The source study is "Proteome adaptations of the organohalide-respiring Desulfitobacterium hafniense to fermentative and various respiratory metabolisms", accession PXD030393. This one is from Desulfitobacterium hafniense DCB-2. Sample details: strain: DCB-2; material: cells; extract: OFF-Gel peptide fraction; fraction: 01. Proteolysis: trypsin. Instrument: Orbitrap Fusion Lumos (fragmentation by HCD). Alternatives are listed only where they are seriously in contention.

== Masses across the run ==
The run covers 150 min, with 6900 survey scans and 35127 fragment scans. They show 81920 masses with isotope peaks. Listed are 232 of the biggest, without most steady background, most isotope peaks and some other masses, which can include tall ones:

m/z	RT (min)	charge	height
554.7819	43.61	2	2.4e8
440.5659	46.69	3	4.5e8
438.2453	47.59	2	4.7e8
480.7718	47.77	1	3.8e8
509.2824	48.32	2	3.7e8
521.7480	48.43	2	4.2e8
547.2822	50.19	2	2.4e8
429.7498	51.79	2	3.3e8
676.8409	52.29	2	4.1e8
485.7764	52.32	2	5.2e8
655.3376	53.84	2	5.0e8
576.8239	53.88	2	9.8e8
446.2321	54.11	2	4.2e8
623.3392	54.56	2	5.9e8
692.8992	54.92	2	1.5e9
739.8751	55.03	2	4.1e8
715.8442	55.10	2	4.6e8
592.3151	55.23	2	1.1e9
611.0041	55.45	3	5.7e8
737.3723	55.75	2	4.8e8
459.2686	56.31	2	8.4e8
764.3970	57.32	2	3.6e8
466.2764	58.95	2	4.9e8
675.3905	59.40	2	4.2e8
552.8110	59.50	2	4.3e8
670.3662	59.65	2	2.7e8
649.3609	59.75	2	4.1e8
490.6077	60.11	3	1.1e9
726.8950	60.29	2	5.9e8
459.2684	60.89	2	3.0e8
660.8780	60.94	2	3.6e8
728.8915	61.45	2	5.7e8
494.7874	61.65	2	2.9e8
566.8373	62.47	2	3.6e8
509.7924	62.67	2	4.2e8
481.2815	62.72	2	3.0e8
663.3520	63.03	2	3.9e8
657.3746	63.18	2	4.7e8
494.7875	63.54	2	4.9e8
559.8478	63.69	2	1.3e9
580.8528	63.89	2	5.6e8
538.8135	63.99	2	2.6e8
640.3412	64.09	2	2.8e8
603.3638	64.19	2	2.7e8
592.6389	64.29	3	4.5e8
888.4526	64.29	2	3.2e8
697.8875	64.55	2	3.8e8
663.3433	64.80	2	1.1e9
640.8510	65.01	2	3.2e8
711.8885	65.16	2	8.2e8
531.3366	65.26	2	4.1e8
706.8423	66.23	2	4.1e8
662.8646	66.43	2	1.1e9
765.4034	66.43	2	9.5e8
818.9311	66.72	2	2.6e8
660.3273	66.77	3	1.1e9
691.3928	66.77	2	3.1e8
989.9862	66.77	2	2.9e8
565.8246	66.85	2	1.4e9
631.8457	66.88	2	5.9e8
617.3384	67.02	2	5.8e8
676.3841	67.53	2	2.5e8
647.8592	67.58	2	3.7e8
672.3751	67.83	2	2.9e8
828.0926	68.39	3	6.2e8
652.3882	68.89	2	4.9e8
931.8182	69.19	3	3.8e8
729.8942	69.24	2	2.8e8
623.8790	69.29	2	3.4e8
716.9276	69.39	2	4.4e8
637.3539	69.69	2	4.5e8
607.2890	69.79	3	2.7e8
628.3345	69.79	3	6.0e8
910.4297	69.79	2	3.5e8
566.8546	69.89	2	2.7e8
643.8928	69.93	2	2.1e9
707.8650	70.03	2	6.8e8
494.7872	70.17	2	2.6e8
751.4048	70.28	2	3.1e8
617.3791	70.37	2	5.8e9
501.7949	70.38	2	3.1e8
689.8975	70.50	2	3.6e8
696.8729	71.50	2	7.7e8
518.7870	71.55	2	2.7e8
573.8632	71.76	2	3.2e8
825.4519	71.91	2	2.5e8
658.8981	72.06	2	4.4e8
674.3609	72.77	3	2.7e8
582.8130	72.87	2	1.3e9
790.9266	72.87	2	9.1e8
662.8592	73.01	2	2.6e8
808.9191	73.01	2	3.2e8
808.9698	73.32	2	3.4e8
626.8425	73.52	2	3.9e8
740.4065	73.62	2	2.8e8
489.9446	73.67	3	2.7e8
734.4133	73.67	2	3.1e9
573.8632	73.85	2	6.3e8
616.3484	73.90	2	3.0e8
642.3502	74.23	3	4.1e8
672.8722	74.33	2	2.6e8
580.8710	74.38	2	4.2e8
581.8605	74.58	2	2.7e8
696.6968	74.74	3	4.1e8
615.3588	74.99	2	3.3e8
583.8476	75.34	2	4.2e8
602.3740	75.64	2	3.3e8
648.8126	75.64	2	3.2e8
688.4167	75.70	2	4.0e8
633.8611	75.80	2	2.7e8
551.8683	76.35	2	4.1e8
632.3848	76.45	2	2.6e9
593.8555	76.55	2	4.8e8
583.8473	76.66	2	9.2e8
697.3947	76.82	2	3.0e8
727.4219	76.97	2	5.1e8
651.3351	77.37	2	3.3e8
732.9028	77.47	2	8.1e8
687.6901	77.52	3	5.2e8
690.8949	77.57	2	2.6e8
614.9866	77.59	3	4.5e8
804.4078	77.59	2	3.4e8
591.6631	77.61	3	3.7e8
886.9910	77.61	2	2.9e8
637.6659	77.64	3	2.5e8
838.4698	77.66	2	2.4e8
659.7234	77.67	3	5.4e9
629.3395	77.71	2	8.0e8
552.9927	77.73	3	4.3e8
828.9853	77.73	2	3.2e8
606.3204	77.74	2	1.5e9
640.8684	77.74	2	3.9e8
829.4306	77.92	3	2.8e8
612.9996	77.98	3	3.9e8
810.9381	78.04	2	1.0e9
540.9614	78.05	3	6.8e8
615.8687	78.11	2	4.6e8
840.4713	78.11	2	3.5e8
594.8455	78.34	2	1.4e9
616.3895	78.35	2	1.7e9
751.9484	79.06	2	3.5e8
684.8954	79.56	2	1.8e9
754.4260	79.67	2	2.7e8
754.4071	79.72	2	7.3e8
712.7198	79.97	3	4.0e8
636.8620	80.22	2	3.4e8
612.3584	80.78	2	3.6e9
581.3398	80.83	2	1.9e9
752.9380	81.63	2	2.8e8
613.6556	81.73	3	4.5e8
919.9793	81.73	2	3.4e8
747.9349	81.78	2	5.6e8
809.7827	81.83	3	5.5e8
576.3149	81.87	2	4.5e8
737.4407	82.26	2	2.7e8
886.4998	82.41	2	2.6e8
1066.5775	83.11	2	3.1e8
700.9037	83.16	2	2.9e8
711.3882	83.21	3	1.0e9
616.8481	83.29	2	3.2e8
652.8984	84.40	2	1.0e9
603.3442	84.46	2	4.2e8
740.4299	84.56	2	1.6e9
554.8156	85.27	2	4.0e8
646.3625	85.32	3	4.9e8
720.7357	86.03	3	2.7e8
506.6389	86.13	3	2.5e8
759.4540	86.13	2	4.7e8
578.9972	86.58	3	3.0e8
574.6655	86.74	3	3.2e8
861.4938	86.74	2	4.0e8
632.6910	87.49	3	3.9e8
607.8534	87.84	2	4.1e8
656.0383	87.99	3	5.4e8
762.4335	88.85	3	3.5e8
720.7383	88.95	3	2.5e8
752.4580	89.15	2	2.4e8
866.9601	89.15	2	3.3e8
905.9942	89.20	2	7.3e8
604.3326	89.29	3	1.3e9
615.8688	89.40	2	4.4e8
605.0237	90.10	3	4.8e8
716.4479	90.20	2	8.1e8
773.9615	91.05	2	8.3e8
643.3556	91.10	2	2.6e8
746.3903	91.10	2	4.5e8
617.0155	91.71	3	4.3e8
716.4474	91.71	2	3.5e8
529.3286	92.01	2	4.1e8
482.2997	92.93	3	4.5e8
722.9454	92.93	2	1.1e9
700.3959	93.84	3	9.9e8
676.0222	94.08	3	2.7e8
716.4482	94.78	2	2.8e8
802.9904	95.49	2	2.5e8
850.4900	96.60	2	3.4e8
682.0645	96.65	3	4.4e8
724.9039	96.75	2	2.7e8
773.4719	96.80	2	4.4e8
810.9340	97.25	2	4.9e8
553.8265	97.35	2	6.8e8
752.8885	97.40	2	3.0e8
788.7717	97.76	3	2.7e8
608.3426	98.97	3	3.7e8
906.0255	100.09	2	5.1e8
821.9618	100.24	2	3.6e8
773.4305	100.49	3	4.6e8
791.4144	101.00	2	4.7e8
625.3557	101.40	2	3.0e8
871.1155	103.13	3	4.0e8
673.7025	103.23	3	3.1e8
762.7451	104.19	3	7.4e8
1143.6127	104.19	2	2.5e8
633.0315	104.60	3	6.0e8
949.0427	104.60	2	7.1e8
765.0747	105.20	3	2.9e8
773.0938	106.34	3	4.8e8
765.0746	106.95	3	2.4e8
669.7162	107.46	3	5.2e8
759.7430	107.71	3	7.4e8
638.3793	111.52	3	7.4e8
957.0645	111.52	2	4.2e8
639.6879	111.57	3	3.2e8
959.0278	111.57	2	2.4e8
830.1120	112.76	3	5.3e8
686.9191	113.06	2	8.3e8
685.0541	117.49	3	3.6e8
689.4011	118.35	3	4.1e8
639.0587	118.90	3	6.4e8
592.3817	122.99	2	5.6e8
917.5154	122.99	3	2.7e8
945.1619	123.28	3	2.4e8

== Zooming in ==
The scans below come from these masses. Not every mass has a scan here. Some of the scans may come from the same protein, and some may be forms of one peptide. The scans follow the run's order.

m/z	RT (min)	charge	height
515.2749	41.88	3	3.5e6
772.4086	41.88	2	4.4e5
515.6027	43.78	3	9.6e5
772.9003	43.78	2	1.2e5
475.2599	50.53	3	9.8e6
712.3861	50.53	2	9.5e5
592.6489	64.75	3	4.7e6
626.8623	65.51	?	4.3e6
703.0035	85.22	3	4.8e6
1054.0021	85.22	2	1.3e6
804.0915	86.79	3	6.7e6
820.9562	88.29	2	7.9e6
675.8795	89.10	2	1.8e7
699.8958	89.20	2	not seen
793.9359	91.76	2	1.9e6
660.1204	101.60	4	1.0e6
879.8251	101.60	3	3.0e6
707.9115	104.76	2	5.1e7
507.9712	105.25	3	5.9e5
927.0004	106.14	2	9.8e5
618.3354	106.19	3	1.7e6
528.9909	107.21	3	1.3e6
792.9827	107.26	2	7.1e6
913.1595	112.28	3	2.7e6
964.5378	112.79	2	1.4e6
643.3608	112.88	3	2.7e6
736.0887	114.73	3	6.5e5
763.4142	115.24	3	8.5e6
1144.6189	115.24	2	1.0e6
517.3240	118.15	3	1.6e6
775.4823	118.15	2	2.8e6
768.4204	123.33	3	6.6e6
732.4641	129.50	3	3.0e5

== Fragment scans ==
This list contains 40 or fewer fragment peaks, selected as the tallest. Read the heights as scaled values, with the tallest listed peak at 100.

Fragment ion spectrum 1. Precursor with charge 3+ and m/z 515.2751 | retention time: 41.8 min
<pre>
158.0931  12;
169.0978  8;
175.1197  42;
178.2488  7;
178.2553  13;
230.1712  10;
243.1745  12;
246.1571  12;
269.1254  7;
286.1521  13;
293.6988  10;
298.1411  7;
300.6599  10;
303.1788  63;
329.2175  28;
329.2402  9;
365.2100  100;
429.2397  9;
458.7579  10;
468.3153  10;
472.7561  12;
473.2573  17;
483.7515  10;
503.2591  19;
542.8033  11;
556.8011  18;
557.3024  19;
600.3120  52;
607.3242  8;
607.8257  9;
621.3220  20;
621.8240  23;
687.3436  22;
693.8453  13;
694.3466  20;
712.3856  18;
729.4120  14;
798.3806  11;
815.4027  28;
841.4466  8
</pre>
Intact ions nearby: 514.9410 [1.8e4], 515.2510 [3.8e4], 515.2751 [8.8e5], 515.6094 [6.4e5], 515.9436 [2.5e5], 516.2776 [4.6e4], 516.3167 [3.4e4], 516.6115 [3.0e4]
Sequence: [TMT6plex]-VREDQSPAEQR [99%]
Fragment matches:
mz,ion
158.0931,y1-17
169.0978,internal PA
175.1197,y1
230.1712,cleaved tag
243.1745,b2^2
286.1521,y2-17
298.1411,internal PAE
300.6599,y5^2
303.1788,y2
329.2402,b1
365.2100,b4^2
429.2397,b5^2
468.3153,b2-17
472.7561,b6^2
503.2591,y4
556.8011,b8^2
557.3024,b8^2+i
600.3120,y5
621.3220,b9^2
621.8240,b9^2+i
687.3436,y6
712.3856,b4-17
729.4120,b4
798.3806,y7-17
815.4027,y7

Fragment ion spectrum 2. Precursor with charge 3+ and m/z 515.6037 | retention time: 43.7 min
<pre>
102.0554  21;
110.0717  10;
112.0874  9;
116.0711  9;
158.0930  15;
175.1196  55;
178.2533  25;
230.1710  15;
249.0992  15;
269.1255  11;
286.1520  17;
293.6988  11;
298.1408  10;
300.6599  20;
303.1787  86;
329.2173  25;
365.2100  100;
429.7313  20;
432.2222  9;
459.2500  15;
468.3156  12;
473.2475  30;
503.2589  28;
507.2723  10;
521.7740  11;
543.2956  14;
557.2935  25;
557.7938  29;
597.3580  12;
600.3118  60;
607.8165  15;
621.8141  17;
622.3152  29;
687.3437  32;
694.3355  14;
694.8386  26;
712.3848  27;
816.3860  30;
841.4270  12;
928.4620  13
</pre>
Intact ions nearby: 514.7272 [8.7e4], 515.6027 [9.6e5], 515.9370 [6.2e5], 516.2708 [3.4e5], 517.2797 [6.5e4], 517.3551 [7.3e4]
Relative to scan 1, the neutral mass is about 0.99 Da heavier. Shared peaks include scan 1's b4^2, y1, y2, y4, y5, y5^2 and y6. Shifted by that mass, divided by the ion's charge: scan 1's b5^2 to 429.7313, b6^2 to 473.2475, b8^2 to 557.2935, b9^2 to 621.8141, y7 to 816.3860.
Sequence: [TMT6plex]-VREDQ[Deamidated]SPAEQR [99%]
Fragment matches:
mz,ion
102.0554,imm(E)
112.0874,imm(R-17)
158.0930,y1-17
175.1196,y1
230.1710,cleaved tag
286.1520,y2-17
298.1408,internal PAE
300.6599,y5^2
303.1787,y2
365.2100,b4^2
429.7313,b5^2
432.2222,y3
468.3156,b2-17
473.2475,b6^2
503.2589,y4
521.7740,b7^2
557.2935,b8^2
557.7938,b8^2+i
597.3580,b3-17
600.3118,y5
621.8141,b9^2
687.3437,y6
712.3848,b4-17
816.3860,y7
841.4270,b5-17
928.4620,b6-17

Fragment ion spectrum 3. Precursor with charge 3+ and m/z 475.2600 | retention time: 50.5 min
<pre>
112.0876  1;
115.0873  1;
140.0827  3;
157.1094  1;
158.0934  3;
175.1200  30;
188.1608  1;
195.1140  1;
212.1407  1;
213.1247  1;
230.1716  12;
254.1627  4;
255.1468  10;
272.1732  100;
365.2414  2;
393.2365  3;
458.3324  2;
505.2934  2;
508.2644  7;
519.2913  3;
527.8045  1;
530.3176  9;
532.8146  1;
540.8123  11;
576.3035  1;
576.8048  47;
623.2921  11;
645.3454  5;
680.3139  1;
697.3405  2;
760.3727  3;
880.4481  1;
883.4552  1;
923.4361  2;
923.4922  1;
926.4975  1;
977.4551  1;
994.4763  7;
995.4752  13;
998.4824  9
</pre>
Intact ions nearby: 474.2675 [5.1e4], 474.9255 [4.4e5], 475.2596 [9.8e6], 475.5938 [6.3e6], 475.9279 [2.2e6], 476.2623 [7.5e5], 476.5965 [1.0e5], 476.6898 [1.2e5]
Sequence: [TMT6plex]-YDDGK[TMT6plex]DPR [99%]
Fragment matches:
mz,ion
112.0876,imm(R-17)
157.1094,y1-18
158.0934,y1-17
175.1200,y1
230.1716,cleaved tag
254.1627,y2-18
255.1468,y2-17
272.1732,y2
365.2414,a1
393.2365,b1
508.2644,b2
519.2913,b5^2
530.3176,internal DGK[TMT6plex]
576.8048,b6^2
623.2921,b3
645.3454,internal DDGK[TMT6plex]
680.3139,b4

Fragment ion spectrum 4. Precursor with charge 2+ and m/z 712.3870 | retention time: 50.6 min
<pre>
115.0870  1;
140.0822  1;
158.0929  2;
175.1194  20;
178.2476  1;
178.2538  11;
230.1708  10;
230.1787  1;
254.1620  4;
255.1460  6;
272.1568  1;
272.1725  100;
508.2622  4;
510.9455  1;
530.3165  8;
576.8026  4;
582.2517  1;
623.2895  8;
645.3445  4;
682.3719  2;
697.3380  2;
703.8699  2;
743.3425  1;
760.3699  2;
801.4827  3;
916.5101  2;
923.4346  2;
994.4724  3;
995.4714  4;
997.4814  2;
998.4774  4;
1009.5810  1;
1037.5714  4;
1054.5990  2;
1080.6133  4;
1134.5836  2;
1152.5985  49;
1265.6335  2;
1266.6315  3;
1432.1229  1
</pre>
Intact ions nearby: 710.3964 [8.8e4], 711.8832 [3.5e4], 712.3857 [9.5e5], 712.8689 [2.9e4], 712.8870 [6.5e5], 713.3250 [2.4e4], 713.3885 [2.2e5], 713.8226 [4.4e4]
The same neutral mass as scan 3, at another charge and at about the same time. The peaks in common include scan 3's b2, b3, b6^2, y1 and y2.
Sequence: [TMT6plex]-YDDGK[TMT6plex]DPR [95%]
Fragment matches:
mz,ion
158.0929,y1-17
175.1194,y1
230.1708,cleaved tag
254.1620,y2-18
255.1460,y2-17
272.1725,y2
508.2622,b2
530.3165,internal DGK[TMT6plex]
576.8026,b6^2
623.2895,b3
645.3445,internal DDGK[TMT6plex]
703.8699,precursor-17^2
801.4827,y5
916.5101,y6
1009.5810,a5
1037.5714,b5
1134.5836,b6-18
1152.5985,b6

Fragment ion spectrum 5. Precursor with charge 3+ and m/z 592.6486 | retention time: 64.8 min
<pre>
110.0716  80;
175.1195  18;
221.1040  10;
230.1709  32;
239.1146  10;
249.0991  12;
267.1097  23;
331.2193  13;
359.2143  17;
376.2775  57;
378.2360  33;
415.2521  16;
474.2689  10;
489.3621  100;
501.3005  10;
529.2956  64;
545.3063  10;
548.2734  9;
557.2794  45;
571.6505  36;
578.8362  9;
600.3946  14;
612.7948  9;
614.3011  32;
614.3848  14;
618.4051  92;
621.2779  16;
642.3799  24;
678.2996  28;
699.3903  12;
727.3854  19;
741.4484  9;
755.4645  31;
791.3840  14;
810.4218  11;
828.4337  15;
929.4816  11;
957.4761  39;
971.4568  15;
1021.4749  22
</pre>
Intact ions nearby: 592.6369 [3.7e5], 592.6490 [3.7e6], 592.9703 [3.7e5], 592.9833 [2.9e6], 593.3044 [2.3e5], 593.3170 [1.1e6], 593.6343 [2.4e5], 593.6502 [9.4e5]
Sequence: [TMT6plex]-EM[Oxidation]N[Deamidated]GITEHELK[TMT6plex] [99%]
Fragment matches:
mz,ion
110.0716,imm(H)
230.1709,cleaved tag
239.1146,internal EH-28
249.0991,internal EH-18
267.1097,internal EH
331.2193,a1
359.2143,b1
376.2775,y1
378.2360,y4^2
489.3621,y2
557.2794,b3-64
600.3946,y3-18
614.3011,b4-64
618.4051,y3
621.2779,b3
678.2996,b4
727.3854,b5-64
755.4645,y4
791.3840,b5
828.4337,b6-64
957.4761,b7-64
1021.4749,b7

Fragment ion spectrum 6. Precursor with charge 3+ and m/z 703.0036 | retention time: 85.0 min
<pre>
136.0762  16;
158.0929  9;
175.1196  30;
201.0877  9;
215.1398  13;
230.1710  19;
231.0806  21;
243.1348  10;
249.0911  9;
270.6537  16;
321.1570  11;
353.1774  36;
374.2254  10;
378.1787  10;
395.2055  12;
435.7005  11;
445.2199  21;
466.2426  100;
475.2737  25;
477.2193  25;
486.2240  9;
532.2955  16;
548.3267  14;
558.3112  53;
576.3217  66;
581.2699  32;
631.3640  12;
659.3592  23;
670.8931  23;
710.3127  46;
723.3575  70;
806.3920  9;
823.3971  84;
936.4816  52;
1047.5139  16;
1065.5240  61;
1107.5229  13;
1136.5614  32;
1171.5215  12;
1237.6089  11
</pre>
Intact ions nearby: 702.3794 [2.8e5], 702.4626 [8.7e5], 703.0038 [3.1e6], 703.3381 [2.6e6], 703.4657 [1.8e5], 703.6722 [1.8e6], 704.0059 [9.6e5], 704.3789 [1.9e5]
Sequence: [TMT6plex]-GSTTM[Oxidation]M[Oxidation]TAEILEDAGYR [99%]
Fragment matches:
mz,ion
136.0762,imm(Y)
158.0929,y1-17
175.1196,y1
201.0877,internal AE
215.1398,internal EI-28
230.1710,cleaved tag
231.0806,internal TM[Oxidation]-18
243.1348,internal EI
249.0911,internal TM[Oxidation]
321.1570,y2-17
374.2254,b2
378.1787,y3-17
395.2055,y3
466.2426,y4
475.2737,b3
548.3267,a4
558.3112,b4-18
576.3217,b4
581.2699,y5
659.3592,b5-64
710.3127,y6
723.3575,b5
806.3920,b6-64
823.3971,y7
936.4816,y8
1047.5139,y9-18
1065.5240,y9
1107.5229,b9-64
1136.5614,y10
1171.5215,b9
1237.6089,y11

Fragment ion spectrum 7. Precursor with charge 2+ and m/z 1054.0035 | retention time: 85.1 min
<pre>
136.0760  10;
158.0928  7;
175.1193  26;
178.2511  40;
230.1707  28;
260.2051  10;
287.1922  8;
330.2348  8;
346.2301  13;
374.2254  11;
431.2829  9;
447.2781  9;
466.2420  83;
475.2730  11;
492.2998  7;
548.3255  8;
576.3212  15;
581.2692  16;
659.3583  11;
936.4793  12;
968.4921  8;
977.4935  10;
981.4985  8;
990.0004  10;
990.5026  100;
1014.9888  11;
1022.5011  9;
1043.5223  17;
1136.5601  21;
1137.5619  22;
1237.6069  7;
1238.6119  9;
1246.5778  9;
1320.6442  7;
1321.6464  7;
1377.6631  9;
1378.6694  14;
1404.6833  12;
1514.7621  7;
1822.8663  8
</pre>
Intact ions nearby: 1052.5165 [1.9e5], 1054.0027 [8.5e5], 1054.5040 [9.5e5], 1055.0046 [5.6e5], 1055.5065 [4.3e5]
Same neutral mass as scan 6, at another charge and at about the same time. Shared peaks include scan 6's b3, b4, y1, y4, y5, y8, y10 and y11.
Sequence: [TMT6plex]-GSTTM[Oxidation]M[Oxidation]TAEILEDAGYR [99%]
Fragment matches:
mz,ion
136.0760,imm(Y)
158.0928,y1-17
175.1193,y1
230.1707,cleaved tag
287.1922,b1
346.2301,a2
374.2254,b2
447.2781,a3
466.2420,y4
475.2730,b3
548.3255,a4
576.3212,b4
581.2692,y5
659.3583,b5-64
936.4793,y8
1136.5601,y10
1137.5619,y10+i
1237.6069,y11
1238.6119,y11+i
1320.6442,y12-64
1321.6464,y12-64+i

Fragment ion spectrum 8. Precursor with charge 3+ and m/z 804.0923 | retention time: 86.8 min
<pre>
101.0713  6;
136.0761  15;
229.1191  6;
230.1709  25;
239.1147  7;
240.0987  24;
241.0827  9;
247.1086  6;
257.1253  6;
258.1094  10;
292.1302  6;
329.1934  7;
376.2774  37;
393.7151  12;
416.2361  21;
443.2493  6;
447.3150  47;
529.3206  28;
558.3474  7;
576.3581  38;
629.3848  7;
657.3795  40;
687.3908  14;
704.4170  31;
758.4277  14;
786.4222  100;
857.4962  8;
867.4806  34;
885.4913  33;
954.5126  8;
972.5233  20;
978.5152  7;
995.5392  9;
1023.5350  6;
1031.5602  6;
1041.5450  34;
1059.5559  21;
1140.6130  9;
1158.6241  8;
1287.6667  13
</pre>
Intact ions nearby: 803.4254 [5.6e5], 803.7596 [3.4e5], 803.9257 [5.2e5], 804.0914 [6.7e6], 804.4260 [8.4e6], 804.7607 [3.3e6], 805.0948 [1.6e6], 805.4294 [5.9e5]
Sequence: [TMT6plex]-GELQEVSSVEQQYQEAK[TMT6plex] [99%]
Fragment matches:
mz,ion
101.0713,imm(Q)
136.0761,imm(Y)
229.1191,internal EV
230.1709,cleaved tag
240.0987,internal QE-18
257.1253,internal QQ
258.1094,internal QE
292.1302,internal QY
376.2774,y1
416.2361,b2
447.3150,y2
529.3206,b3
558.3474,y3-18
576.3581,y3
629.3848,a4
657.3795,b4
687.3908,y4-17
704.4170,y4
758.4277,a5
786.4222,b5
857.4962,a6
867.4806,y5
885.4913,b6
954.5126,b7-18
972.5233,b7
978.5152,y6-17
995.5392,y6
1031.5602,a8
1041.5450,b8-18
1059.5559,b8
1140.6130,b9-18
1158.6241,b9
1287.6667,b10

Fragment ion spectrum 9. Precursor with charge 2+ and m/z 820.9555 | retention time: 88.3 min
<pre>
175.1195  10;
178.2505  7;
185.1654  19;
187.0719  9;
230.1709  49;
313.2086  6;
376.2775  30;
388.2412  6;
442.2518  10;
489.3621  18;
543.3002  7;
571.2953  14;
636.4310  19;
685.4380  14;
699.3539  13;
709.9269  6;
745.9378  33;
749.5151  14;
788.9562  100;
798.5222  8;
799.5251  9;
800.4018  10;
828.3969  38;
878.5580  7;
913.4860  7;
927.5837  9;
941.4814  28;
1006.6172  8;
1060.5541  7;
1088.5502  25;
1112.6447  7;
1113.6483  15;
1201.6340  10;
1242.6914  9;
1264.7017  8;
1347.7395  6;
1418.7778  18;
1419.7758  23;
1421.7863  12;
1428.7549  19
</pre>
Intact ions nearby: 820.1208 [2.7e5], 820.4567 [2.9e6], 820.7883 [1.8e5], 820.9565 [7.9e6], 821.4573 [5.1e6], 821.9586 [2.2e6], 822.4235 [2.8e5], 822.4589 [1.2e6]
Sequence: [TMT6plex]-M[Oxidation]EEQELFLK[TMT6plex] [99%]
Fragment matches:
mz,ion
230.1709,cleaved tag
376.2775,y1
442.2518,b2-64
489.3621,y2
571.2953,b3-64
636.4310,y3
699.3539,b4-64
749.5151,y4
788.9562,precursor-64^2
828.3969,b5-64
878.5580,y5
941.4814,b6-64
1006.6172,y6
1088.5502,b7-64
1201.6340,b8-64
1264.7017,y8

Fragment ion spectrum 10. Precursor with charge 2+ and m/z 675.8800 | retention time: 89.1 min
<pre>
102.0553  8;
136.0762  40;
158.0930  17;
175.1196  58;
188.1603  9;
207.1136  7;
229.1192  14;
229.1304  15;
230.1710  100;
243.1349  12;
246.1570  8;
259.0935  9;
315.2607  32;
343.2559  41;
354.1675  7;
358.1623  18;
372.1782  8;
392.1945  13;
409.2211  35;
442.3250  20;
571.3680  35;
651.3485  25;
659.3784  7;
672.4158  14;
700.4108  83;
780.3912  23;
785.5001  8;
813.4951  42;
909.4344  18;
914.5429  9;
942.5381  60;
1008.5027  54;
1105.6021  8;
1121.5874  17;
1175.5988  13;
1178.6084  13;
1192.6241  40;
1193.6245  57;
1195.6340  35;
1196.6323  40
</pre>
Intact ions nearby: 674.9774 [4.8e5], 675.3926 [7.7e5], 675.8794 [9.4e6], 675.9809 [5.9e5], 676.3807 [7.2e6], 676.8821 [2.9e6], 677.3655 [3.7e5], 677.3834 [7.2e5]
Sequence: [TMT6plex]-IVEELEYAR [99%]
Fragment matches:
mz,ion
102.0553,imm(E)
136.0762,imm(Y)
158.0930,y1-17
175.1196,y1
229.1192,internal VE
229.1304,y2-17
230.1710,cleaved tag
243.1349,internal EL
246.1570,y2
259.0935,internal EE
315.2607,a1
343.2559,b1
354.1675,internal EEL-18
358.1623,internal VEE
372.1782,internal EEL
392.1945,y3-17
409.2211,y3
442.3250,b2
571.3680,b3
651.3485,y5
672.4158,a4
700.4108,b4
780.3912,y6
785.5001,a5
813.4951,b5
909.4344,y7
914.5429,a6
942.5381,b6
1008.5027,y8
1105.6021,b7

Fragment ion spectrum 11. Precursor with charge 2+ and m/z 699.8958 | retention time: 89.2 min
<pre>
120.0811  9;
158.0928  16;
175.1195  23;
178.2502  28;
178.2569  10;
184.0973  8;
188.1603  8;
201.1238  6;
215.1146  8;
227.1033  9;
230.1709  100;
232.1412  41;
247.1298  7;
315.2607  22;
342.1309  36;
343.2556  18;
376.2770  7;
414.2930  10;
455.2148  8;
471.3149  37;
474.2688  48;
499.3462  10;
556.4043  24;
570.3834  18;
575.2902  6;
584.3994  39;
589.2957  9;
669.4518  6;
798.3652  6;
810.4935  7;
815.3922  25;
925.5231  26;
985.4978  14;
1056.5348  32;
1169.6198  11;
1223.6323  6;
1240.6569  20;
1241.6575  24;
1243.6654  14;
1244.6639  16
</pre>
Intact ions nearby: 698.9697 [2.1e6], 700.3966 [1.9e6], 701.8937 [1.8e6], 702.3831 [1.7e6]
Sequence: [TMT6plex]-IAGLPEDLEGR [99%]
Fragment matches:
mz,ion
158.0928,y1-17
175.1195,y1
215.1146,y2-17
227.1033,internal PE
230.1709,cleaved tag
232.1412,y2
315.2607,a1
342.1309,internal PED
343.2556,b1
414.2930,b2
455.2148,internal LPED
471.3149,b3
474.2688,y4
556.4043,a4
584.3994,b4
589.2957,y5
798.3652,y7-17
810.4935,b6
815.3922,y7
925.5231,b7
985.4978,y9
1056.5348,y10

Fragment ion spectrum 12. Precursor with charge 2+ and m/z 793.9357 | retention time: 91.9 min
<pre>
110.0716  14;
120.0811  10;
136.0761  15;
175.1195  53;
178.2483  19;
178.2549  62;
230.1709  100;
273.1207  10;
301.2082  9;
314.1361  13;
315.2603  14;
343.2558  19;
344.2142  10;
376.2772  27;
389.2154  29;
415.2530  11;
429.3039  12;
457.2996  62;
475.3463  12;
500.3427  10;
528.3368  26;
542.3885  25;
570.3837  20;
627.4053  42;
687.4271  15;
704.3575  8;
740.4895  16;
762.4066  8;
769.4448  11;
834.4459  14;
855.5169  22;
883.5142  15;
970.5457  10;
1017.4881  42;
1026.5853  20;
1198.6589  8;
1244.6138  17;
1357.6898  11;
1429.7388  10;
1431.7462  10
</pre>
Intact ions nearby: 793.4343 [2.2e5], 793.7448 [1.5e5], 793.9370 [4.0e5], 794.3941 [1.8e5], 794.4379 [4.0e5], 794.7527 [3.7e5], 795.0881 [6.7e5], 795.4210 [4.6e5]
Sequence: [TMT6plex]-LNIPSEISDVDR [90%]
Fragment matches:
mz,ion
175.1195,y1
230.1709,cleaved tag
273.1207,y2-17
314.1361,internal PSE
315.2603,a1
343.2558,b1
389.2154,y3
429.3039,a2
457.2996,b2
542.3885,a3
570.3837,b3
704.3575,y6
855.5169,a6
883.5142,b6
1017.4881,y9
1198.6589,b9
1244.6138,y11

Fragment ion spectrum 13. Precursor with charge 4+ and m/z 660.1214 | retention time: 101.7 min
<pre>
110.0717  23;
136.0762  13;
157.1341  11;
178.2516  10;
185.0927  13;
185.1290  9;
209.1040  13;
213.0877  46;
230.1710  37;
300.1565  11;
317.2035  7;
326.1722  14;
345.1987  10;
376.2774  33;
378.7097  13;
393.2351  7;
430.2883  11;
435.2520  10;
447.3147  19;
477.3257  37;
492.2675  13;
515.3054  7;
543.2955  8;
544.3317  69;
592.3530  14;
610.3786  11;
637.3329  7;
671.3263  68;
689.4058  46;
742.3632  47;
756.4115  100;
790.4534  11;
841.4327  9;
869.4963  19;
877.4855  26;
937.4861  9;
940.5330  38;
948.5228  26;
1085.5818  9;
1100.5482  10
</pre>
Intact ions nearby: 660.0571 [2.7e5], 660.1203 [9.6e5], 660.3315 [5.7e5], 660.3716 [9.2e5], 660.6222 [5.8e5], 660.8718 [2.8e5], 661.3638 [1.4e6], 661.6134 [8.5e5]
Sequence: [TMT6plex]-SLNPDLAIAIDVTHASTPDTK[TMT6plex] [99%]
Fragment matches:
mz,ion
110.0717,imm(H)
157.1341,internal LA-28
185.0927,internal PD-28
185.1290,internal LA
209.1040,internal HA
213.0877,internal PD
230.1710,cleaved tag
300.1565,internal DLA
317.2035,b1
326.1722,internal PDL
376.2774,y1
430.2883,b2
477.3257,y2
543.2955,y8^2
544.3317,b3
592.3530,y3
689.4058,y4
756.4115,b5
790.4534,y5
869.4963,b6
877.4855,y6
940.5330,b7
948.5228,y7
1085.5818,y8

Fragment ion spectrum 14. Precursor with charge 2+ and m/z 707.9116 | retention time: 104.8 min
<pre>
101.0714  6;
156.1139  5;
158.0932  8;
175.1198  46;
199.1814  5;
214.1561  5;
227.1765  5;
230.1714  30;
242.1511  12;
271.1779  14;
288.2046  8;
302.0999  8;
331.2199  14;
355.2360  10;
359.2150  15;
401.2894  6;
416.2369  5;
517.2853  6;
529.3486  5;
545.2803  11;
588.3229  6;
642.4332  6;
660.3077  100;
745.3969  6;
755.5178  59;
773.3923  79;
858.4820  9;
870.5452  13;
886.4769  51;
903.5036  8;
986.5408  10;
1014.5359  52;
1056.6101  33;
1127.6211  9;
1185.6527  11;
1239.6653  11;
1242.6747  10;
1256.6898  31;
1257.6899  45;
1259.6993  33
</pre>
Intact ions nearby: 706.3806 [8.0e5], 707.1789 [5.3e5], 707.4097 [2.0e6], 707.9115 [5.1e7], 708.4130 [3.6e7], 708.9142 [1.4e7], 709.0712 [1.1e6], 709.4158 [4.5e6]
Sequence: [TMT6plex]-EGEDLLQILR [99%]
Fragment matches:
mz,ion
101.0714,imm(Q)
158.0932,y1-17
175.1198,y1
199.1814,internal LL-28
214.1561,internal LQ-28
227.1765,internal LL
230.1714,cleaved tag
242.1511,internal LQ
271.1779,y2-17
288.2046,y2
302.0999,internal GED
331.2199,a1
355.2360,internal LLQ
359.2150,b1
401.2894,y3
416.2369,b2
517.2853,a3
529.3486,y4
545.2803,b3
642.4332,y5
660.3077,b4
745.3969,a5
755.5178,y6
773.3923,b5
858.4820,a6
870.5452,y7
886.4769,b6
986.5408,a7
1014.5359,b7
1056.6101,y9
1127.6211,b8

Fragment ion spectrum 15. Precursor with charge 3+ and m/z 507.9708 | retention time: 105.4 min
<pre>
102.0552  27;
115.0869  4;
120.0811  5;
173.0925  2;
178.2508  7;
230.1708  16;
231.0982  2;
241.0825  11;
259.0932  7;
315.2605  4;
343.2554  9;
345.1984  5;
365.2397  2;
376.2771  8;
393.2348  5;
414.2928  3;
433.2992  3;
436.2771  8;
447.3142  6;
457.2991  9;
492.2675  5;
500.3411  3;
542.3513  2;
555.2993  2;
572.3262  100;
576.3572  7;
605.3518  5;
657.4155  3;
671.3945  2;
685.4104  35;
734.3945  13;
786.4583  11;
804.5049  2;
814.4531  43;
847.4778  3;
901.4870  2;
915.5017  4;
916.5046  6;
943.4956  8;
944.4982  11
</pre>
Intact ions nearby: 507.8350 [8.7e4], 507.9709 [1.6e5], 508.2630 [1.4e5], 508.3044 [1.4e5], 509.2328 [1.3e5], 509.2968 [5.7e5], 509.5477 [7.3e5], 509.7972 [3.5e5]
Sequence: [TMT6plex]-DFIEIVEAK[TMT6plex] [90%]
Fragment matches:
mz,ion
102.0552,imm(E)
120.0811,imm(F)
230.1708,cleaved tag
345.1984,b1
376.2771,y1
447.3142,y2
492.2675,b2
576.3572,y3
605.3518,b3
657.4155,y4-18
734.3945,b4
847.4778,b5

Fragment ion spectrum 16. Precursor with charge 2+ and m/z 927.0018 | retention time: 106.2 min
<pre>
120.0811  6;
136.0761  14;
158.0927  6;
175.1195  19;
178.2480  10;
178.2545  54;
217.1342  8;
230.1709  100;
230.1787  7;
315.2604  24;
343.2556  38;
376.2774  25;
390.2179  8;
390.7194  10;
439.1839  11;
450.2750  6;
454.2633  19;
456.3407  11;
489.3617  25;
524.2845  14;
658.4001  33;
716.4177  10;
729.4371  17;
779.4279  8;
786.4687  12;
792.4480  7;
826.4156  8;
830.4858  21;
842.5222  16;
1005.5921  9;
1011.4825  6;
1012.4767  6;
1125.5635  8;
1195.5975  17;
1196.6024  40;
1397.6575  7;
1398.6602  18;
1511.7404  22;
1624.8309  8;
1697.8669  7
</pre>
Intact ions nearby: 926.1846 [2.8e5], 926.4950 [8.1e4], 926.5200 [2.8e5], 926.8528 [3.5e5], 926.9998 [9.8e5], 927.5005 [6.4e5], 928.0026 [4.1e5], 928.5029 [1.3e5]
Sequence: [TMT6plex]-IISDALGETAEYVSR [99%]
Fragment matches:
mz,ion
136.0761,imm(Y)
158.0927,y1-17
175.1195,y1
230.1709,cleaved tag
315.2604,a1
343.2556,b1
456.3407,b2
524.2845,y4
658.4001,b4
729.4371,b5
842.5222,b6
1011.4825,y9
1195.5975,y11
1397.6575,y13

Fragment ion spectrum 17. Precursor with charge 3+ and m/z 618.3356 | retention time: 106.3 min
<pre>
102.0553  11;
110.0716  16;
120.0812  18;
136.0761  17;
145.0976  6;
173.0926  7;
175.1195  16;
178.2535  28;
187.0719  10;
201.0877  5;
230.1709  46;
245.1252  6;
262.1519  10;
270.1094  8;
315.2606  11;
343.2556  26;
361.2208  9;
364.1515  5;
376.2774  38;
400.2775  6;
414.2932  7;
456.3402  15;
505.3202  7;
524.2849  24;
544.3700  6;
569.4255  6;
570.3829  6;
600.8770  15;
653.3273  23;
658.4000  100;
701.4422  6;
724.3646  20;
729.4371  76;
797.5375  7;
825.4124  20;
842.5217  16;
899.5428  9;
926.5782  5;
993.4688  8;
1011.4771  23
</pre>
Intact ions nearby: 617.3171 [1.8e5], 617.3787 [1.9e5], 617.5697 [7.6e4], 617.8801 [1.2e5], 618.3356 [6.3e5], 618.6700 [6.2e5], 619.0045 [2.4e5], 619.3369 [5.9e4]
Same neutral mass as scan 16, at another charge and at about the same time. Recurring here: that scan's b1, b2, b4, b5, b6, y1, y4 and y9.
Sequence: [TMT6plex]-IISDALGETAEYVSR [99%]
Fragment matches:
mz,ion
102.0553,imm(E)
136.0761,imm(Y)
145.0976,internal TA-28
173.0926,internal TA
175.1195,y1
187.0719,internal DA
201.0877,internal AE
230.1709,cleaved tag
245.1252,y2-17
262.1519,y2
315.2606,a1
343.2556,b1
361.2208,y3
364.1515,internal AEY
456.3402,b2
524.2849,y4
653.3273,y5
658.4000,b4
701.4422,a5
724.3646,y6
729.4371,b5
825.4124,y7
842.5217,b6
899.5428,b7
993.4688,y9-18
1011.4771,y9

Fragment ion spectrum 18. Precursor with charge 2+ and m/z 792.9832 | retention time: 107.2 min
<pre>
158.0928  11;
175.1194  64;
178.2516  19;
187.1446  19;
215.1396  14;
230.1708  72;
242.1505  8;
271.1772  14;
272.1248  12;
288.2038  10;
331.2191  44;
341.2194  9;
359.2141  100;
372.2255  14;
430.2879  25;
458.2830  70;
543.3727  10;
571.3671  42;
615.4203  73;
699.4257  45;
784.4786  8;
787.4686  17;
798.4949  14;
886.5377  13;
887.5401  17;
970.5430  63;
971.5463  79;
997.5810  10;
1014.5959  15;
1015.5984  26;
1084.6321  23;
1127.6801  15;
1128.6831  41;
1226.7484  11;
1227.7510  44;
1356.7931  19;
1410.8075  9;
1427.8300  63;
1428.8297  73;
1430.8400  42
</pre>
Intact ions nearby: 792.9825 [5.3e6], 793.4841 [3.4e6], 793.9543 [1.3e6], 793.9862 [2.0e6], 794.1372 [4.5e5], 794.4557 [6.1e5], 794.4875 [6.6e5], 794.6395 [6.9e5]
Sequence: [TMT6plex]-EVIQVGDIITLR [99%]
Fragment matches:
mz,ion
158.0928,y1-17
175.1194,y1
187.1446,internal IT-28
215.1396,internal IT
230.1708,cleaved tag
242.1505,internal IQ
271.1772,y2-17
272.1248,internal VGD
288.2038,y2
331.2191,a1
341.2194,internal VIQ
359.2141,b1
372.2255,y3-17
430.2879,a2
458.2830,b2
543.3727,a3
571.3671,b3
615.4203,y5
699.4257,b4
787.4686,y7
798.4949,b5
886.5377,y8
970.5430,b7
1014.5959,y9
1127.6801,y10
1226.7484,y11

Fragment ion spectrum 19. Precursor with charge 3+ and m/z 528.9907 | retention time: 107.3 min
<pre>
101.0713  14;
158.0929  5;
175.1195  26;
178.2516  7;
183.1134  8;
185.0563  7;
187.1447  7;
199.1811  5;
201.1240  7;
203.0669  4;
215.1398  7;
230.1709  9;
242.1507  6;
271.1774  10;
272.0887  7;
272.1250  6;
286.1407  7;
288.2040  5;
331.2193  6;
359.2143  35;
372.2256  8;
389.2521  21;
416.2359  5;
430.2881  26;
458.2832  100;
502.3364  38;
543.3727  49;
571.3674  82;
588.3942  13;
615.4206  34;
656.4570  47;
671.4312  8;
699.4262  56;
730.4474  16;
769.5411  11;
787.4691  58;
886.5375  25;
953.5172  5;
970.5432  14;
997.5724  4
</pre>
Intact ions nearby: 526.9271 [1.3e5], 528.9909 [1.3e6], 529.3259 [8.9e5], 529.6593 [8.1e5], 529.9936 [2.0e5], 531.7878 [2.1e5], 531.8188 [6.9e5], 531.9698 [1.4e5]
Same neutral mass as scan 18, in a different charge state and at about the same time. The peaks in common include that scan's b3, b4, b7, y1, y2, y5, y7 and y8.
Sequence: [TMT6plex]-EVIQVGDIITLR [99%]
Fragment matches:
mz,ion
101.0713,imm(Q)
158.0929,y1-17
175.1195,y1
187.1447,internal IT-28
215.1398,internal IT
230.1709,cleaved tag
242.1507,internal IQ
271.1774,y2-17
272.1250,internal VGD
286.1407,internal GDI
288.2040,y2
331.2193,a1
359.2143,b1
372.2256,y3-17
389.2521,y3
430.2881,a2
458.2832,b2
502.3364,y4
543.3727,a3
571.3674,b3
615.4206,y5
671.4312,a4
699.4262,b4
730.4474,y6
787.4691,y7
886.5375,y8
953.5172,b7-17
970.5432,b7
997.5724,y9-17

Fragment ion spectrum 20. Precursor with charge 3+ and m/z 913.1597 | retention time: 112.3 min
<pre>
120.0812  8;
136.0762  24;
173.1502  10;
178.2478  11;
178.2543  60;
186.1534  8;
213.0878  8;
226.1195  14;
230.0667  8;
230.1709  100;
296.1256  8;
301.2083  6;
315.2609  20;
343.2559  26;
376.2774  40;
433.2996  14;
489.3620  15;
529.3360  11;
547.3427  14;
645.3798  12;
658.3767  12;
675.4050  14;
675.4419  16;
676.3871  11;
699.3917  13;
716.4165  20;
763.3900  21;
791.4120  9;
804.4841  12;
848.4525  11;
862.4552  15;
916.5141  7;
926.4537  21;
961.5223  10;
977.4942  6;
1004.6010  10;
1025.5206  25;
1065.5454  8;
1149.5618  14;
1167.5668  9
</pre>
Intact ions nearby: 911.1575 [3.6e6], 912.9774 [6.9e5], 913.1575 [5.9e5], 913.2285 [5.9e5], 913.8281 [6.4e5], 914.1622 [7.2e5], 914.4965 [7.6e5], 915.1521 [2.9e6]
Sequence: [TMT6plex]-AVSM[Oxidation]EYVPQPDTVASLEWIK[TMT6plex] [90%]
Fragment matches:
mz,ion
136.0762,imm(Y)
230.1709,cleaved tag
301.2083,b1
376.2774,y1
489.3620,y2
675.4419,y3
699.3917,b5-64
763.3900,b5
804.4841,y4
862.4552,b6-64
926.4537,b6
961.5223,b7-64
1004.6010,y6
1025.5206,b7

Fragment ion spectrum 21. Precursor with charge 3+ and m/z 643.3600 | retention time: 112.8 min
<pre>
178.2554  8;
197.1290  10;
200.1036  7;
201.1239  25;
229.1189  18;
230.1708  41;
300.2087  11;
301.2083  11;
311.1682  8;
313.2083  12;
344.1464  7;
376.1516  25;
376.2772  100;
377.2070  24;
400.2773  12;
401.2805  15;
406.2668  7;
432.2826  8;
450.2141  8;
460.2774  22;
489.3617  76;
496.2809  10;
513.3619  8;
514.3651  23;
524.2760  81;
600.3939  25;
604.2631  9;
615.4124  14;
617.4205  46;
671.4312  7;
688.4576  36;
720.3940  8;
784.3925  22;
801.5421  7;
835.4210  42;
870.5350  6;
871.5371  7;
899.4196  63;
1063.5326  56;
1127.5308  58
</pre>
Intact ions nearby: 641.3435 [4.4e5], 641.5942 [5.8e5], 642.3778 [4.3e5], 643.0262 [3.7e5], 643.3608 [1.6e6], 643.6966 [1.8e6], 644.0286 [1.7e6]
Sequence: [TMT6plex]-M[Oxidation]FPYDLDLAQLK[TMT6plex] [99%]
Fragment matches:
mz,ion
200.1036,internal AQ
201.1239,internal DL-28
229.1189,internal DL
230.1708,cleaved tag
344.1464,internal DLD
376.1516,internal PYD
376.2772,y1
377.2070,b1
460.2774,b2-64
489.3617,y2
496.2809,a2
524.2760,b2
600.3939,y3-17
604.2631,internal PYDLD
617.4205,y3
671.4312,y4-17
688.4576,y4
720.3940,b4-64
784.3925,b4
801.5421,y5
835.4210,b5-64
899.4196,b5
1063.5326,b7-64
1127.5308,b7

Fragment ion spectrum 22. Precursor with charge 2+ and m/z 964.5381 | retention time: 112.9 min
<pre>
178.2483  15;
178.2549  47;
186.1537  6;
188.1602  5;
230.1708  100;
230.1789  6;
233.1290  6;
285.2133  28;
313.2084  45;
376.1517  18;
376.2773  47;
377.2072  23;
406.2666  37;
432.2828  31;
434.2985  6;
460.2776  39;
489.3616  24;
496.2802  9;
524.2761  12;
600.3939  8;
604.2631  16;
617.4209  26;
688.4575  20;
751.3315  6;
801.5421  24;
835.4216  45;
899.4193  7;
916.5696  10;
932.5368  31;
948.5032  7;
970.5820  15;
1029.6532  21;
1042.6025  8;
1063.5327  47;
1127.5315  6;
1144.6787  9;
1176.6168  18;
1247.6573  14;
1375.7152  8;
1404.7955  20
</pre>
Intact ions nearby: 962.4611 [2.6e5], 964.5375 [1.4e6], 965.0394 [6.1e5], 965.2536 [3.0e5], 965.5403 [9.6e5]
Same neutral mass as scan 21, at another charge and at about the same time. Recurring here: that scan's b2, b5, b7, y1, y2, y3, y4 and y5.
Sequence: [TMT6plex]-M[Oxidation]FPYDLDLAQLK[TMT6plex] [99%]
Fragment matches:
mz,ion
230.1708,cleaved tag
376.1517,internal PYD
376.2773,y1
377.2072,b1
460.2776,b2-64
489.3616,y2
496.2802,a2
524.2761,b2
600.3939,y3-17
604.2631,internal PYDLD
617.4209,y3
688.4575,y4
801.5421,y5
835.4216,b5-64
899.4193,b5
916.5696,y6
932.5368,precursor-64^2
948.5032,b6-64
1029.6532,y7
1063.5327,b7-64
1127.5315,b7
1144.6787,y8
1176.6168,b8-64
1247.6573,b9-64
1375.7152,b10-64
1404.7955,y10

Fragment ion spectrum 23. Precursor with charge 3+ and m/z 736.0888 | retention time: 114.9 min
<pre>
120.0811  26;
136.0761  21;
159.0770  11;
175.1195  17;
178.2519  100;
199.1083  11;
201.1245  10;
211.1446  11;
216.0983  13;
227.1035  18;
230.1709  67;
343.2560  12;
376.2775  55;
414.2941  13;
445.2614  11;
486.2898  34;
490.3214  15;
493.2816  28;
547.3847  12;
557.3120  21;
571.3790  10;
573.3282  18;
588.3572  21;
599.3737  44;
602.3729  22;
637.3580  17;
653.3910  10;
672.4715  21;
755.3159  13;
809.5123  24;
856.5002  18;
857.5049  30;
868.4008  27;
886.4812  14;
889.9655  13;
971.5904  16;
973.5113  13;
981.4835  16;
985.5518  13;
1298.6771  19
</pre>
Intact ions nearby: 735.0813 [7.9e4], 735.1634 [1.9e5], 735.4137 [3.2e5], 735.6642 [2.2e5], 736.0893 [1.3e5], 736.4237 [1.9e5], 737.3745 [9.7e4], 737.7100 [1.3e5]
Sequence: [TMT6plex]-AANIPLVPEVSPPQELFR [90%]
Fragment matches:
mz,ion
120.0811,imm(F)
175.1195,y1
230.1709,cleaved tag
486.2898,b3
571.3790,a4
599.3737,b4
809.5123,b6
886.4812,y7
973.5113,y8
1298.6771,y11
Probably mixed in: [TMT6plex]-REELLDQLILC[Carbamidomethyl]FGSER/3 at m/z 736.40, with y6 755.3159, y7 868.4008, y8 981.4835, b6 985.5518

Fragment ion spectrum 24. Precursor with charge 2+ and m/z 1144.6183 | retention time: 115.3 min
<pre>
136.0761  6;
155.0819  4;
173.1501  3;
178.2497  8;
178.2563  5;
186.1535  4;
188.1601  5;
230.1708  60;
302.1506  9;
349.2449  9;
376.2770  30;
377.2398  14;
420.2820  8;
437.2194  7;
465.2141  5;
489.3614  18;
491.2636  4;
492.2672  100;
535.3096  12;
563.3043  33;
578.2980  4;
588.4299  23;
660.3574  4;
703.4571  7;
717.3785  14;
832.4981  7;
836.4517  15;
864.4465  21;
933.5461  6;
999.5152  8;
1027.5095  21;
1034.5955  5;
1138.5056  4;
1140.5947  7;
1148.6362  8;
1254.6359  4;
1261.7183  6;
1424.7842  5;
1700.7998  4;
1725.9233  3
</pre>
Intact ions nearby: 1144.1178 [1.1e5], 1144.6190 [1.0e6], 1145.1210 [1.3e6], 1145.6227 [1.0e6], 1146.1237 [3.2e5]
Sequence: [TMT6plex]-FDAPGFYLNTTEDVLK[TMT6plex] [99%]
Fragment matches:
mz,ion
136.0761,imm(Y)
155.0819,internal PG
230.1708,cleaved tag
302.1506,internal PGF
349.2449,a1
376.2770,y1
377.2398,b1
465.2141,internal PGFY
489.3614,y2
492.2672,b2
535.3096,a3
563.3043,b3
578.2980,internal PGFYL
588.4299,y3
660.3574,b4
703.4571,y4
717.3785,b5
832.4981,y5
836.4517,a6
864.4465,b6
933.5461,y6
999.5152,a7
1027.5095,b7
1034.5955,y7
1140.5947,b8
1148.6362,y8
1254.6359,b9
1261.7183,y9
1424.7842,y10
1700.7998,b13
1725.9233,y13

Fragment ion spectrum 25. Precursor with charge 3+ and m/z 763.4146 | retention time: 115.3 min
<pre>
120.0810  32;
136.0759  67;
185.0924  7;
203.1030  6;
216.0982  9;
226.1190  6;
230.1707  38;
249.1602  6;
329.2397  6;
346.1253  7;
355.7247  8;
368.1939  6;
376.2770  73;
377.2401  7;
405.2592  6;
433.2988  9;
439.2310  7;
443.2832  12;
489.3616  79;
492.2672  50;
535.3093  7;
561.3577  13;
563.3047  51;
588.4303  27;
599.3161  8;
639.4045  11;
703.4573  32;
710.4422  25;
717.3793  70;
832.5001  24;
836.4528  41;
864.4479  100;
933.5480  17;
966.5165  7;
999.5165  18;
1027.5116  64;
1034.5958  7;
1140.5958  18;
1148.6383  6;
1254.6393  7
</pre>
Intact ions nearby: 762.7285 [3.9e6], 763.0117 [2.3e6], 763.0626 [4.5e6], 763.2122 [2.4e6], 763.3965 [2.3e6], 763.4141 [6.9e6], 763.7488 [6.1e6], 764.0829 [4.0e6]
The same neutral mass as scan 24, in a different charge state and at about the same time. The peaks in common include scan 24's y1, y2, y3, y4, y5, y6, y7 and y8.
Sequence: [TMT6plex]-FDAPGFYLNTTEDVLK[TMT6plex] [99%]
Fragment matches:
mz,ion
120.0810,imm(F)
136.0759,imm(Y)
185.0924,internal TT-18
203.1030,internal TT
216.0982,internal NT
226.1190,internal APG
230.1707,cleaved tag
346.1253,internal TED
376.2770,y1
377.2401,b1
489.3616,y2
492.2672,b2
535.3093,a3
563.3047,b3
588.4303,y3
703.4573,y4
717.3793,b5
832.5001,y5
836.4528,a6
864.4479,b6
933.5480,y6
999.5165,a7
1027.5116,b7
1034.5958,y7
1140.5958,b8
1148.6383,y8
1254.6393,b9

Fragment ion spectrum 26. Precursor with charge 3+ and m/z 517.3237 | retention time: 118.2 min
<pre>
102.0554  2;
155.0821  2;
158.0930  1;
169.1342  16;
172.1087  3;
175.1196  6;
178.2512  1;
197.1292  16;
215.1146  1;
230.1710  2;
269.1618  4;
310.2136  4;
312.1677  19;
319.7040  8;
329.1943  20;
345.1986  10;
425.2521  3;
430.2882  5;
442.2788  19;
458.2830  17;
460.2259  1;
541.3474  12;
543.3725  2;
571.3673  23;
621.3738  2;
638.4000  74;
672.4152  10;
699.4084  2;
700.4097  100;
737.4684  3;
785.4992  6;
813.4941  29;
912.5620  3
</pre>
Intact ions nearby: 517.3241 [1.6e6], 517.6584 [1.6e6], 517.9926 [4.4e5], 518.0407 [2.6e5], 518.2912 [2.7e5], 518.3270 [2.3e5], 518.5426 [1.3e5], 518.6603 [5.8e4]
Sequence: [TMT6plex]-DILEIVPVLPGR [99%]
Fragment matches:
mz,ion
102.0554,imm(E)
155.0821,internal PG
158.0930,y1-17
169.1342,internal VP-28
175.1196,y1
197.1292,internal VP
215.1146,y2-17
230.1710,cleaved tag
310.2136,internal IVP
312.1677,y3-17
319.7040,y6^2
329.1943,y3
345.1986,b1
425.2521,y4-17
430.2882,a2
442.2788,y4
458.2830,b2
541.3474,y5
543.3725,a3
571.3673,b3
621.3738,y6-17
638.4000,y6
672.4152,a4
700.4097,b4
737.4684,y7
785.4992,a5
813.4941,b5
912.5620,b6

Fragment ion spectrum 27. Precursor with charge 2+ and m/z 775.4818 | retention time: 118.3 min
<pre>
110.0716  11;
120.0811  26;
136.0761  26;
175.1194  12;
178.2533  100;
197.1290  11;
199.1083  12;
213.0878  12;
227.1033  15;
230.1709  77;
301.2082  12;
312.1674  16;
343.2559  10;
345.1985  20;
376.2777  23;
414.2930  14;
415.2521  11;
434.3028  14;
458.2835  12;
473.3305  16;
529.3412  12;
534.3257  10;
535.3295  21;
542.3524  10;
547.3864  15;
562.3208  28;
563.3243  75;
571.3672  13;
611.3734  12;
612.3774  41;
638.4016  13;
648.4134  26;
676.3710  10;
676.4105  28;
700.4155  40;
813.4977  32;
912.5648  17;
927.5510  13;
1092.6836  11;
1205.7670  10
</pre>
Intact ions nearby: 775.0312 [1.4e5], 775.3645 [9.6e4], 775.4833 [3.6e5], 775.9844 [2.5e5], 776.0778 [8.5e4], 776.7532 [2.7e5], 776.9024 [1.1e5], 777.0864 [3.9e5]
The same neutral mass as scan 26, in a different charge state and at about the same time. Recurring here: scan 26's b1, b2, b3, b4, b5, b6, y1 and y6.
Sequence: [TMT6plex]-DILEIVPVLPGR [99%]
Fragment matches:
mz,ion
175.1194,y1
230.1709,cleaved tag
312.1674,y3-17
345.1985,b1
458.2835,b2
571.3672,b3
638.4016,y6
700.4155,b4
813.4977,b5
912.5648,b6
1092.6836,y10
1205.7670,y11

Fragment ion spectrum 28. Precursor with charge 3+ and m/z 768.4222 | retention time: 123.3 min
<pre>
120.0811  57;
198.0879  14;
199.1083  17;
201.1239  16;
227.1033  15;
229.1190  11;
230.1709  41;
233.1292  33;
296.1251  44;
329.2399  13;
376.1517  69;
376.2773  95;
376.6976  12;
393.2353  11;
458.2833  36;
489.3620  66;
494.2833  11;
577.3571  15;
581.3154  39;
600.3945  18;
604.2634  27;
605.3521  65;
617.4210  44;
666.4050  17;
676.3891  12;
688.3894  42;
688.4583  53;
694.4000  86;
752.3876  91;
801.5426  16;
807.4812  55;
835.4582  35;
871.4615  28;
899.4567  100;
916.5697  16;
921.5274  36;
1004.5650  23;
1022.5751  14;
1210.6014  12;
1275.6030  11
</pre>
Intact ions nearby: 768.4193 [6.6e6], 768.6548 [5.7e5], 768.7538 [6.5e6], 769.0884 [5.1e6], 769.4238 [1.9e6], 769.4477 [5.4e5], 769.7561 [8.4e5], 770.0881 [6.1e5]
Relative to scan 22, this peptide measures about 375.18 Da heavier. Shared peaks include scan 22's y1, y2, y3, y4, y5 and y6. Moved by the same mass: scan 22's b1 to 752.3876 (b4 here), b2 to 899.4567 (b5 here).
Sequence: [TMT6plex]-VEFM[Oxidation]FPYDLDLAQLK[TMT6plex] [99%]
Fragment matches:
mz,ion
120.0811,imm(F)
201.1239,internal DL-28
229.1190,internal DL
230.1709,cleaved tag
329.2399,b1
376.1517,internal PYD
376.2773,y1
458.2833,b2
489.3620,y2
577.3571,a3
600.3945,y3-17
604.2634,internal PYDLD
605.3521,b3
617.4210,y3
688.3894,b4-64
688.4583,y4
752.3876,b4
801.5426,y5
835.4582,b5-64
871.4615,a5
899.4567,b5
916.5697,y6
1210.6014,b8-64

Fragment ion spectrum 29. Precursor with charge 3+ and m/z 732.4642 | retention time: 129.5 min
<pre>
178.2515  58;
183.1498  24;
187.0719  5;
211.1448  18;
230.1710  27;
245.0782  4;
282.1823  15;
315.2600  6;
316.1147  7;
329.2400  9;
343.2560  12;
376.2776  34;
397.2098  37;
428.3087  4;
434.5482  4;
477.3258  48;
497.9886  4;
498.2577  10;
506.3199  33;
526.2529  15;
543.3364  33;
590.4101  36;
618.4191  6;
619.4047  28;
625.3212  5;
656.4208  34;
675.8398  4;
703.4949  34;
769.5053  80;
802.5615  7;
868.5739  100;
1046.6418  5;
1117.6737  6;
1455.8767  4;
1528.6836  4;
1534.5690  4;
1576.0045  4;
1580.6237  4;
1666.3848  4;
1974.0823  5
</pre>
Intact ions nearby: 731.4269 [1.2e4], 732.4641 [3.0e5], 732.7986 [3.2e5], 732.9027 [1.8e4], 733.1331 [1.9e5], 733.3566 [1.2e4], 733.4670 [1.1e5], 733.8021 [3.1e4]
Sequence: [TMT6plex]-VVDILVPLADEVIITK[TMT6plex] [99%]
Fragment matches:
mz,ion
183.1498,internal PL-28
187.0719,internal AD
211.1448,internal PL
230.1710,cleaved tag
245.0782,internal DE
282.1823,internal PLA
316.1147,internal ADE
329.2400,b1
376.2776,y1
397.2098,internal PLAD
428.3087,b2
477.3258,y2
526.2529,internal PLADE
543.3364,b3
590.4101,y3
625.3212,internal PLADEV
656.4208,b4
703.4949,y4
769.5053,b5
802.5615,y5
868.5739,b6
1046.6418,y7
1117.6737,y8

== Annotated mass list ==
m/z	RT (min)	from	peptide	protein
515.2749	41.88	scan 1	[TMT6plex]-VREDQSPAEQR	Hydroxypyruvate isomerase (B8G117)
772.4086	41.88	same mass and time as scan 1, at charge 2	[TMT6plex]-VREDQSPAEQR	Hydroxypyruvate isomerase (B8G117)
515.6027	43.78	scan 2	[TMT6plex]-VREDQ[Deamidated]SPAEQR	Hydroxypyruvate isomerase (B8G117)
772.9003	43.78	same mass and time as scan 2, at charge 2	[TMT6plex]-VREDQ[Deamidated]SPAEQR	Hydroxypyruvate isomerase (B8G117)
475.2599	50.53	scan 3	[TMT6plex]-YDDGK[TMT6plex]DPR	Dhaf_4252 (or a close relative)
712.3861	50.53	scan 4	[TMT6plex]-YDDGK[TMT6plex]DPR	Dhaf_4252 (or a close relative)
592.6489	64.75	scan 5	[TMT6plex]-EM[Oxidation]N[Deamidated]GITEHELK[TMT6plex]	tetrahydrofolate synthase (B8FVG3)
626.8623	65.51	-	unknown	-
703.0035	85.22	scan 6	[TMT6plex]-GSTTM[Oxidation]M[Oxidation]TAEILEDAGYR	tetrahydrofolate synthase (B8FVG3)
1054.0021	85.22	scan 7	[TMT6plex]-GSTTM[Oxidation]M[Oxidation]TAEILEDAGYR	tetrahydrofolate synthase (B8FVG3)
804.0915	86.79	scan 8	[TMT6plex]-GELQEVSSVEQQYQEAK[TMT6plex]	tetrahydrofolate synthase (B8FVG3)
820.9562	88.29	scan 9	[TMT6plex]-M[Oxidation]EEQELFLK[TMT6plex]	sbcD
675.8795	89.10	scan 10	[TMT6plex]-IVEELEYAR	Dhaf_4252 (or a close relative)
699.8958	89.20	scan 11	[TMT6plex]-IAGLPEDLEGR	Peptidase M42 family protein (B8FX73)
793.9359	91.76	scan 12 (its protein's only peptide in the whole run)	[TMT6plex]-LNIPSEISDVDR	Stage 0 sporulation protein A homolog (B8FP86) (rests on one peptide)
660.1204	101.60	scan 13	[TMT6plex]-SLNPDLAIAIDVTHASTPDTK[TMT6plex]	Peptidase M42 family protein (B8FX73)
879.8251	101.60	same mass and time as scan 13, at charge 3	[TMT6plex]-SLNPDLAIAIDVTHASTPDTK[TMT6plex]	Peptidase M42 family protein (B8FX73)
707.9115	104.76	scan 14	[TMT6plex]-EGEDLLQILR	Hydroxypyruvate isomerase (B8G117)
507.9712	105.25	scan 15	[TMT6plex]-DFIEIVEAK[TMT6plex]	sbcD
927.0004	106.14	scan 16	[TMT6plex]-IISDALGETAEYVSR	Dhaf_4252 (or a close relative)
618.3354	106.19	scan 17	[TMT6plex]-IISDALGETAEYVSR	Dhaf_4252 (or a close relative)
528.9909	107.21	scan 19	[TMT6plex]-EVIQVGDIITLR	Peptidase M42 family protein (B8FX73)
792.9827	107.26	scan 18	[TMT6plex]-EVIQVGDIITLR	Peptidase M42 family protein (B8FX73)
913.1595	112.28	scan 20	[TMT6plex]-AVSM[Oxidation]EYVPQPDTVASLEWIK[TMT6plex]	Hydroxypyruvate isomerase (B8G117)
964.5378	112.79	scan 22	[TMT6plex]-M[Oxidation]FPYDLDLAQLK[TMT6plex]	Hydroxypyruvate isomerase (B8G117)
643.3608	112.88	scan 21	[TMT6plex]-M[Oxidation]FPYDLDLAQLK[TMT6plex]	Hydroxypyruvate isomerase (B8G117)
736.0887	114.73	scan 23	[TMT6plex]-AANIPLVPEVSPPQELFR	Dhaf_4252 (or a close relative)
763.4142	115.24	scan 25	[TMT6plex]-FDAPGFYLNTTEDVLK[TMT6plex]	Hydroxypyruvate isomerase (B8G117)
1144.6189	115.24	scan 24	[TMT6plex]-FDAPGFYLNTTEDVLK[TMT6plex]	Hydroxypyruvate isomerase (B8G117)
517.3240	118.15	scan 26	[TMT6plex]-DILEIVPVLPGR	sbcD
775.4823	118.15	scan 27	[TMT6plex]-DILEIVPVLPGR	sbcD
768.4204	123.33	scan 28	[TMT6plex]-VEFM[Oxidation]FPYDLDLAQLK[TMT6plex]	Hydroxypyruvate isomerase (B8G117)
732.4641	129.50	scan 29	[TMT6plex]-VVDILVPLADEVIITK[TMT6plex]	tetrahydrofolate synthase (B8FVG3)

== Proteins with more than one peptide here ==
- Scans 1, 2, 14, 20, 21, 22, 24, 25 and 28: 6 peptides of Hydroxypyruvate isomerase (Dhaf_1174, B8G117). These scans cover residues 36-50, 113-123, 152-167, 189-198 and 240-259 of its 262 residues.
- Scans 3, 4, 10, 16, 17 and 23: 4 peptides of Putative pyruvate, phosphate dikinase regulatory protein (Dhaf_4252, B8FUI8). These scans cover residues 10-24, 133-140, 171-188 and 229-237 of its 273 residues. Each could also come from a close relative.
- Scans 5, 6, 7, 8 and 29: 4 peptides of tetrahydrofolate synthase (Dhaf_4360, B8FVG3). These scans cover residues 5-32, 76-92 and 375-390 of its 459 residues.
- Scans 9, 15, 26 and 27: 3 peptides of Nuclease SbcCD subunit D (sbcD, B8FW37). These scans cover residues 21-38 and 343-354 of its 409 residues.
- Scans 11, 13, 18 and 19: 3 peptides of Peptidase M42 family protein (Dhaf_2768, B8FX73). These scans cover residues 151-162, 224-244 and 340-350 of its 353 residues.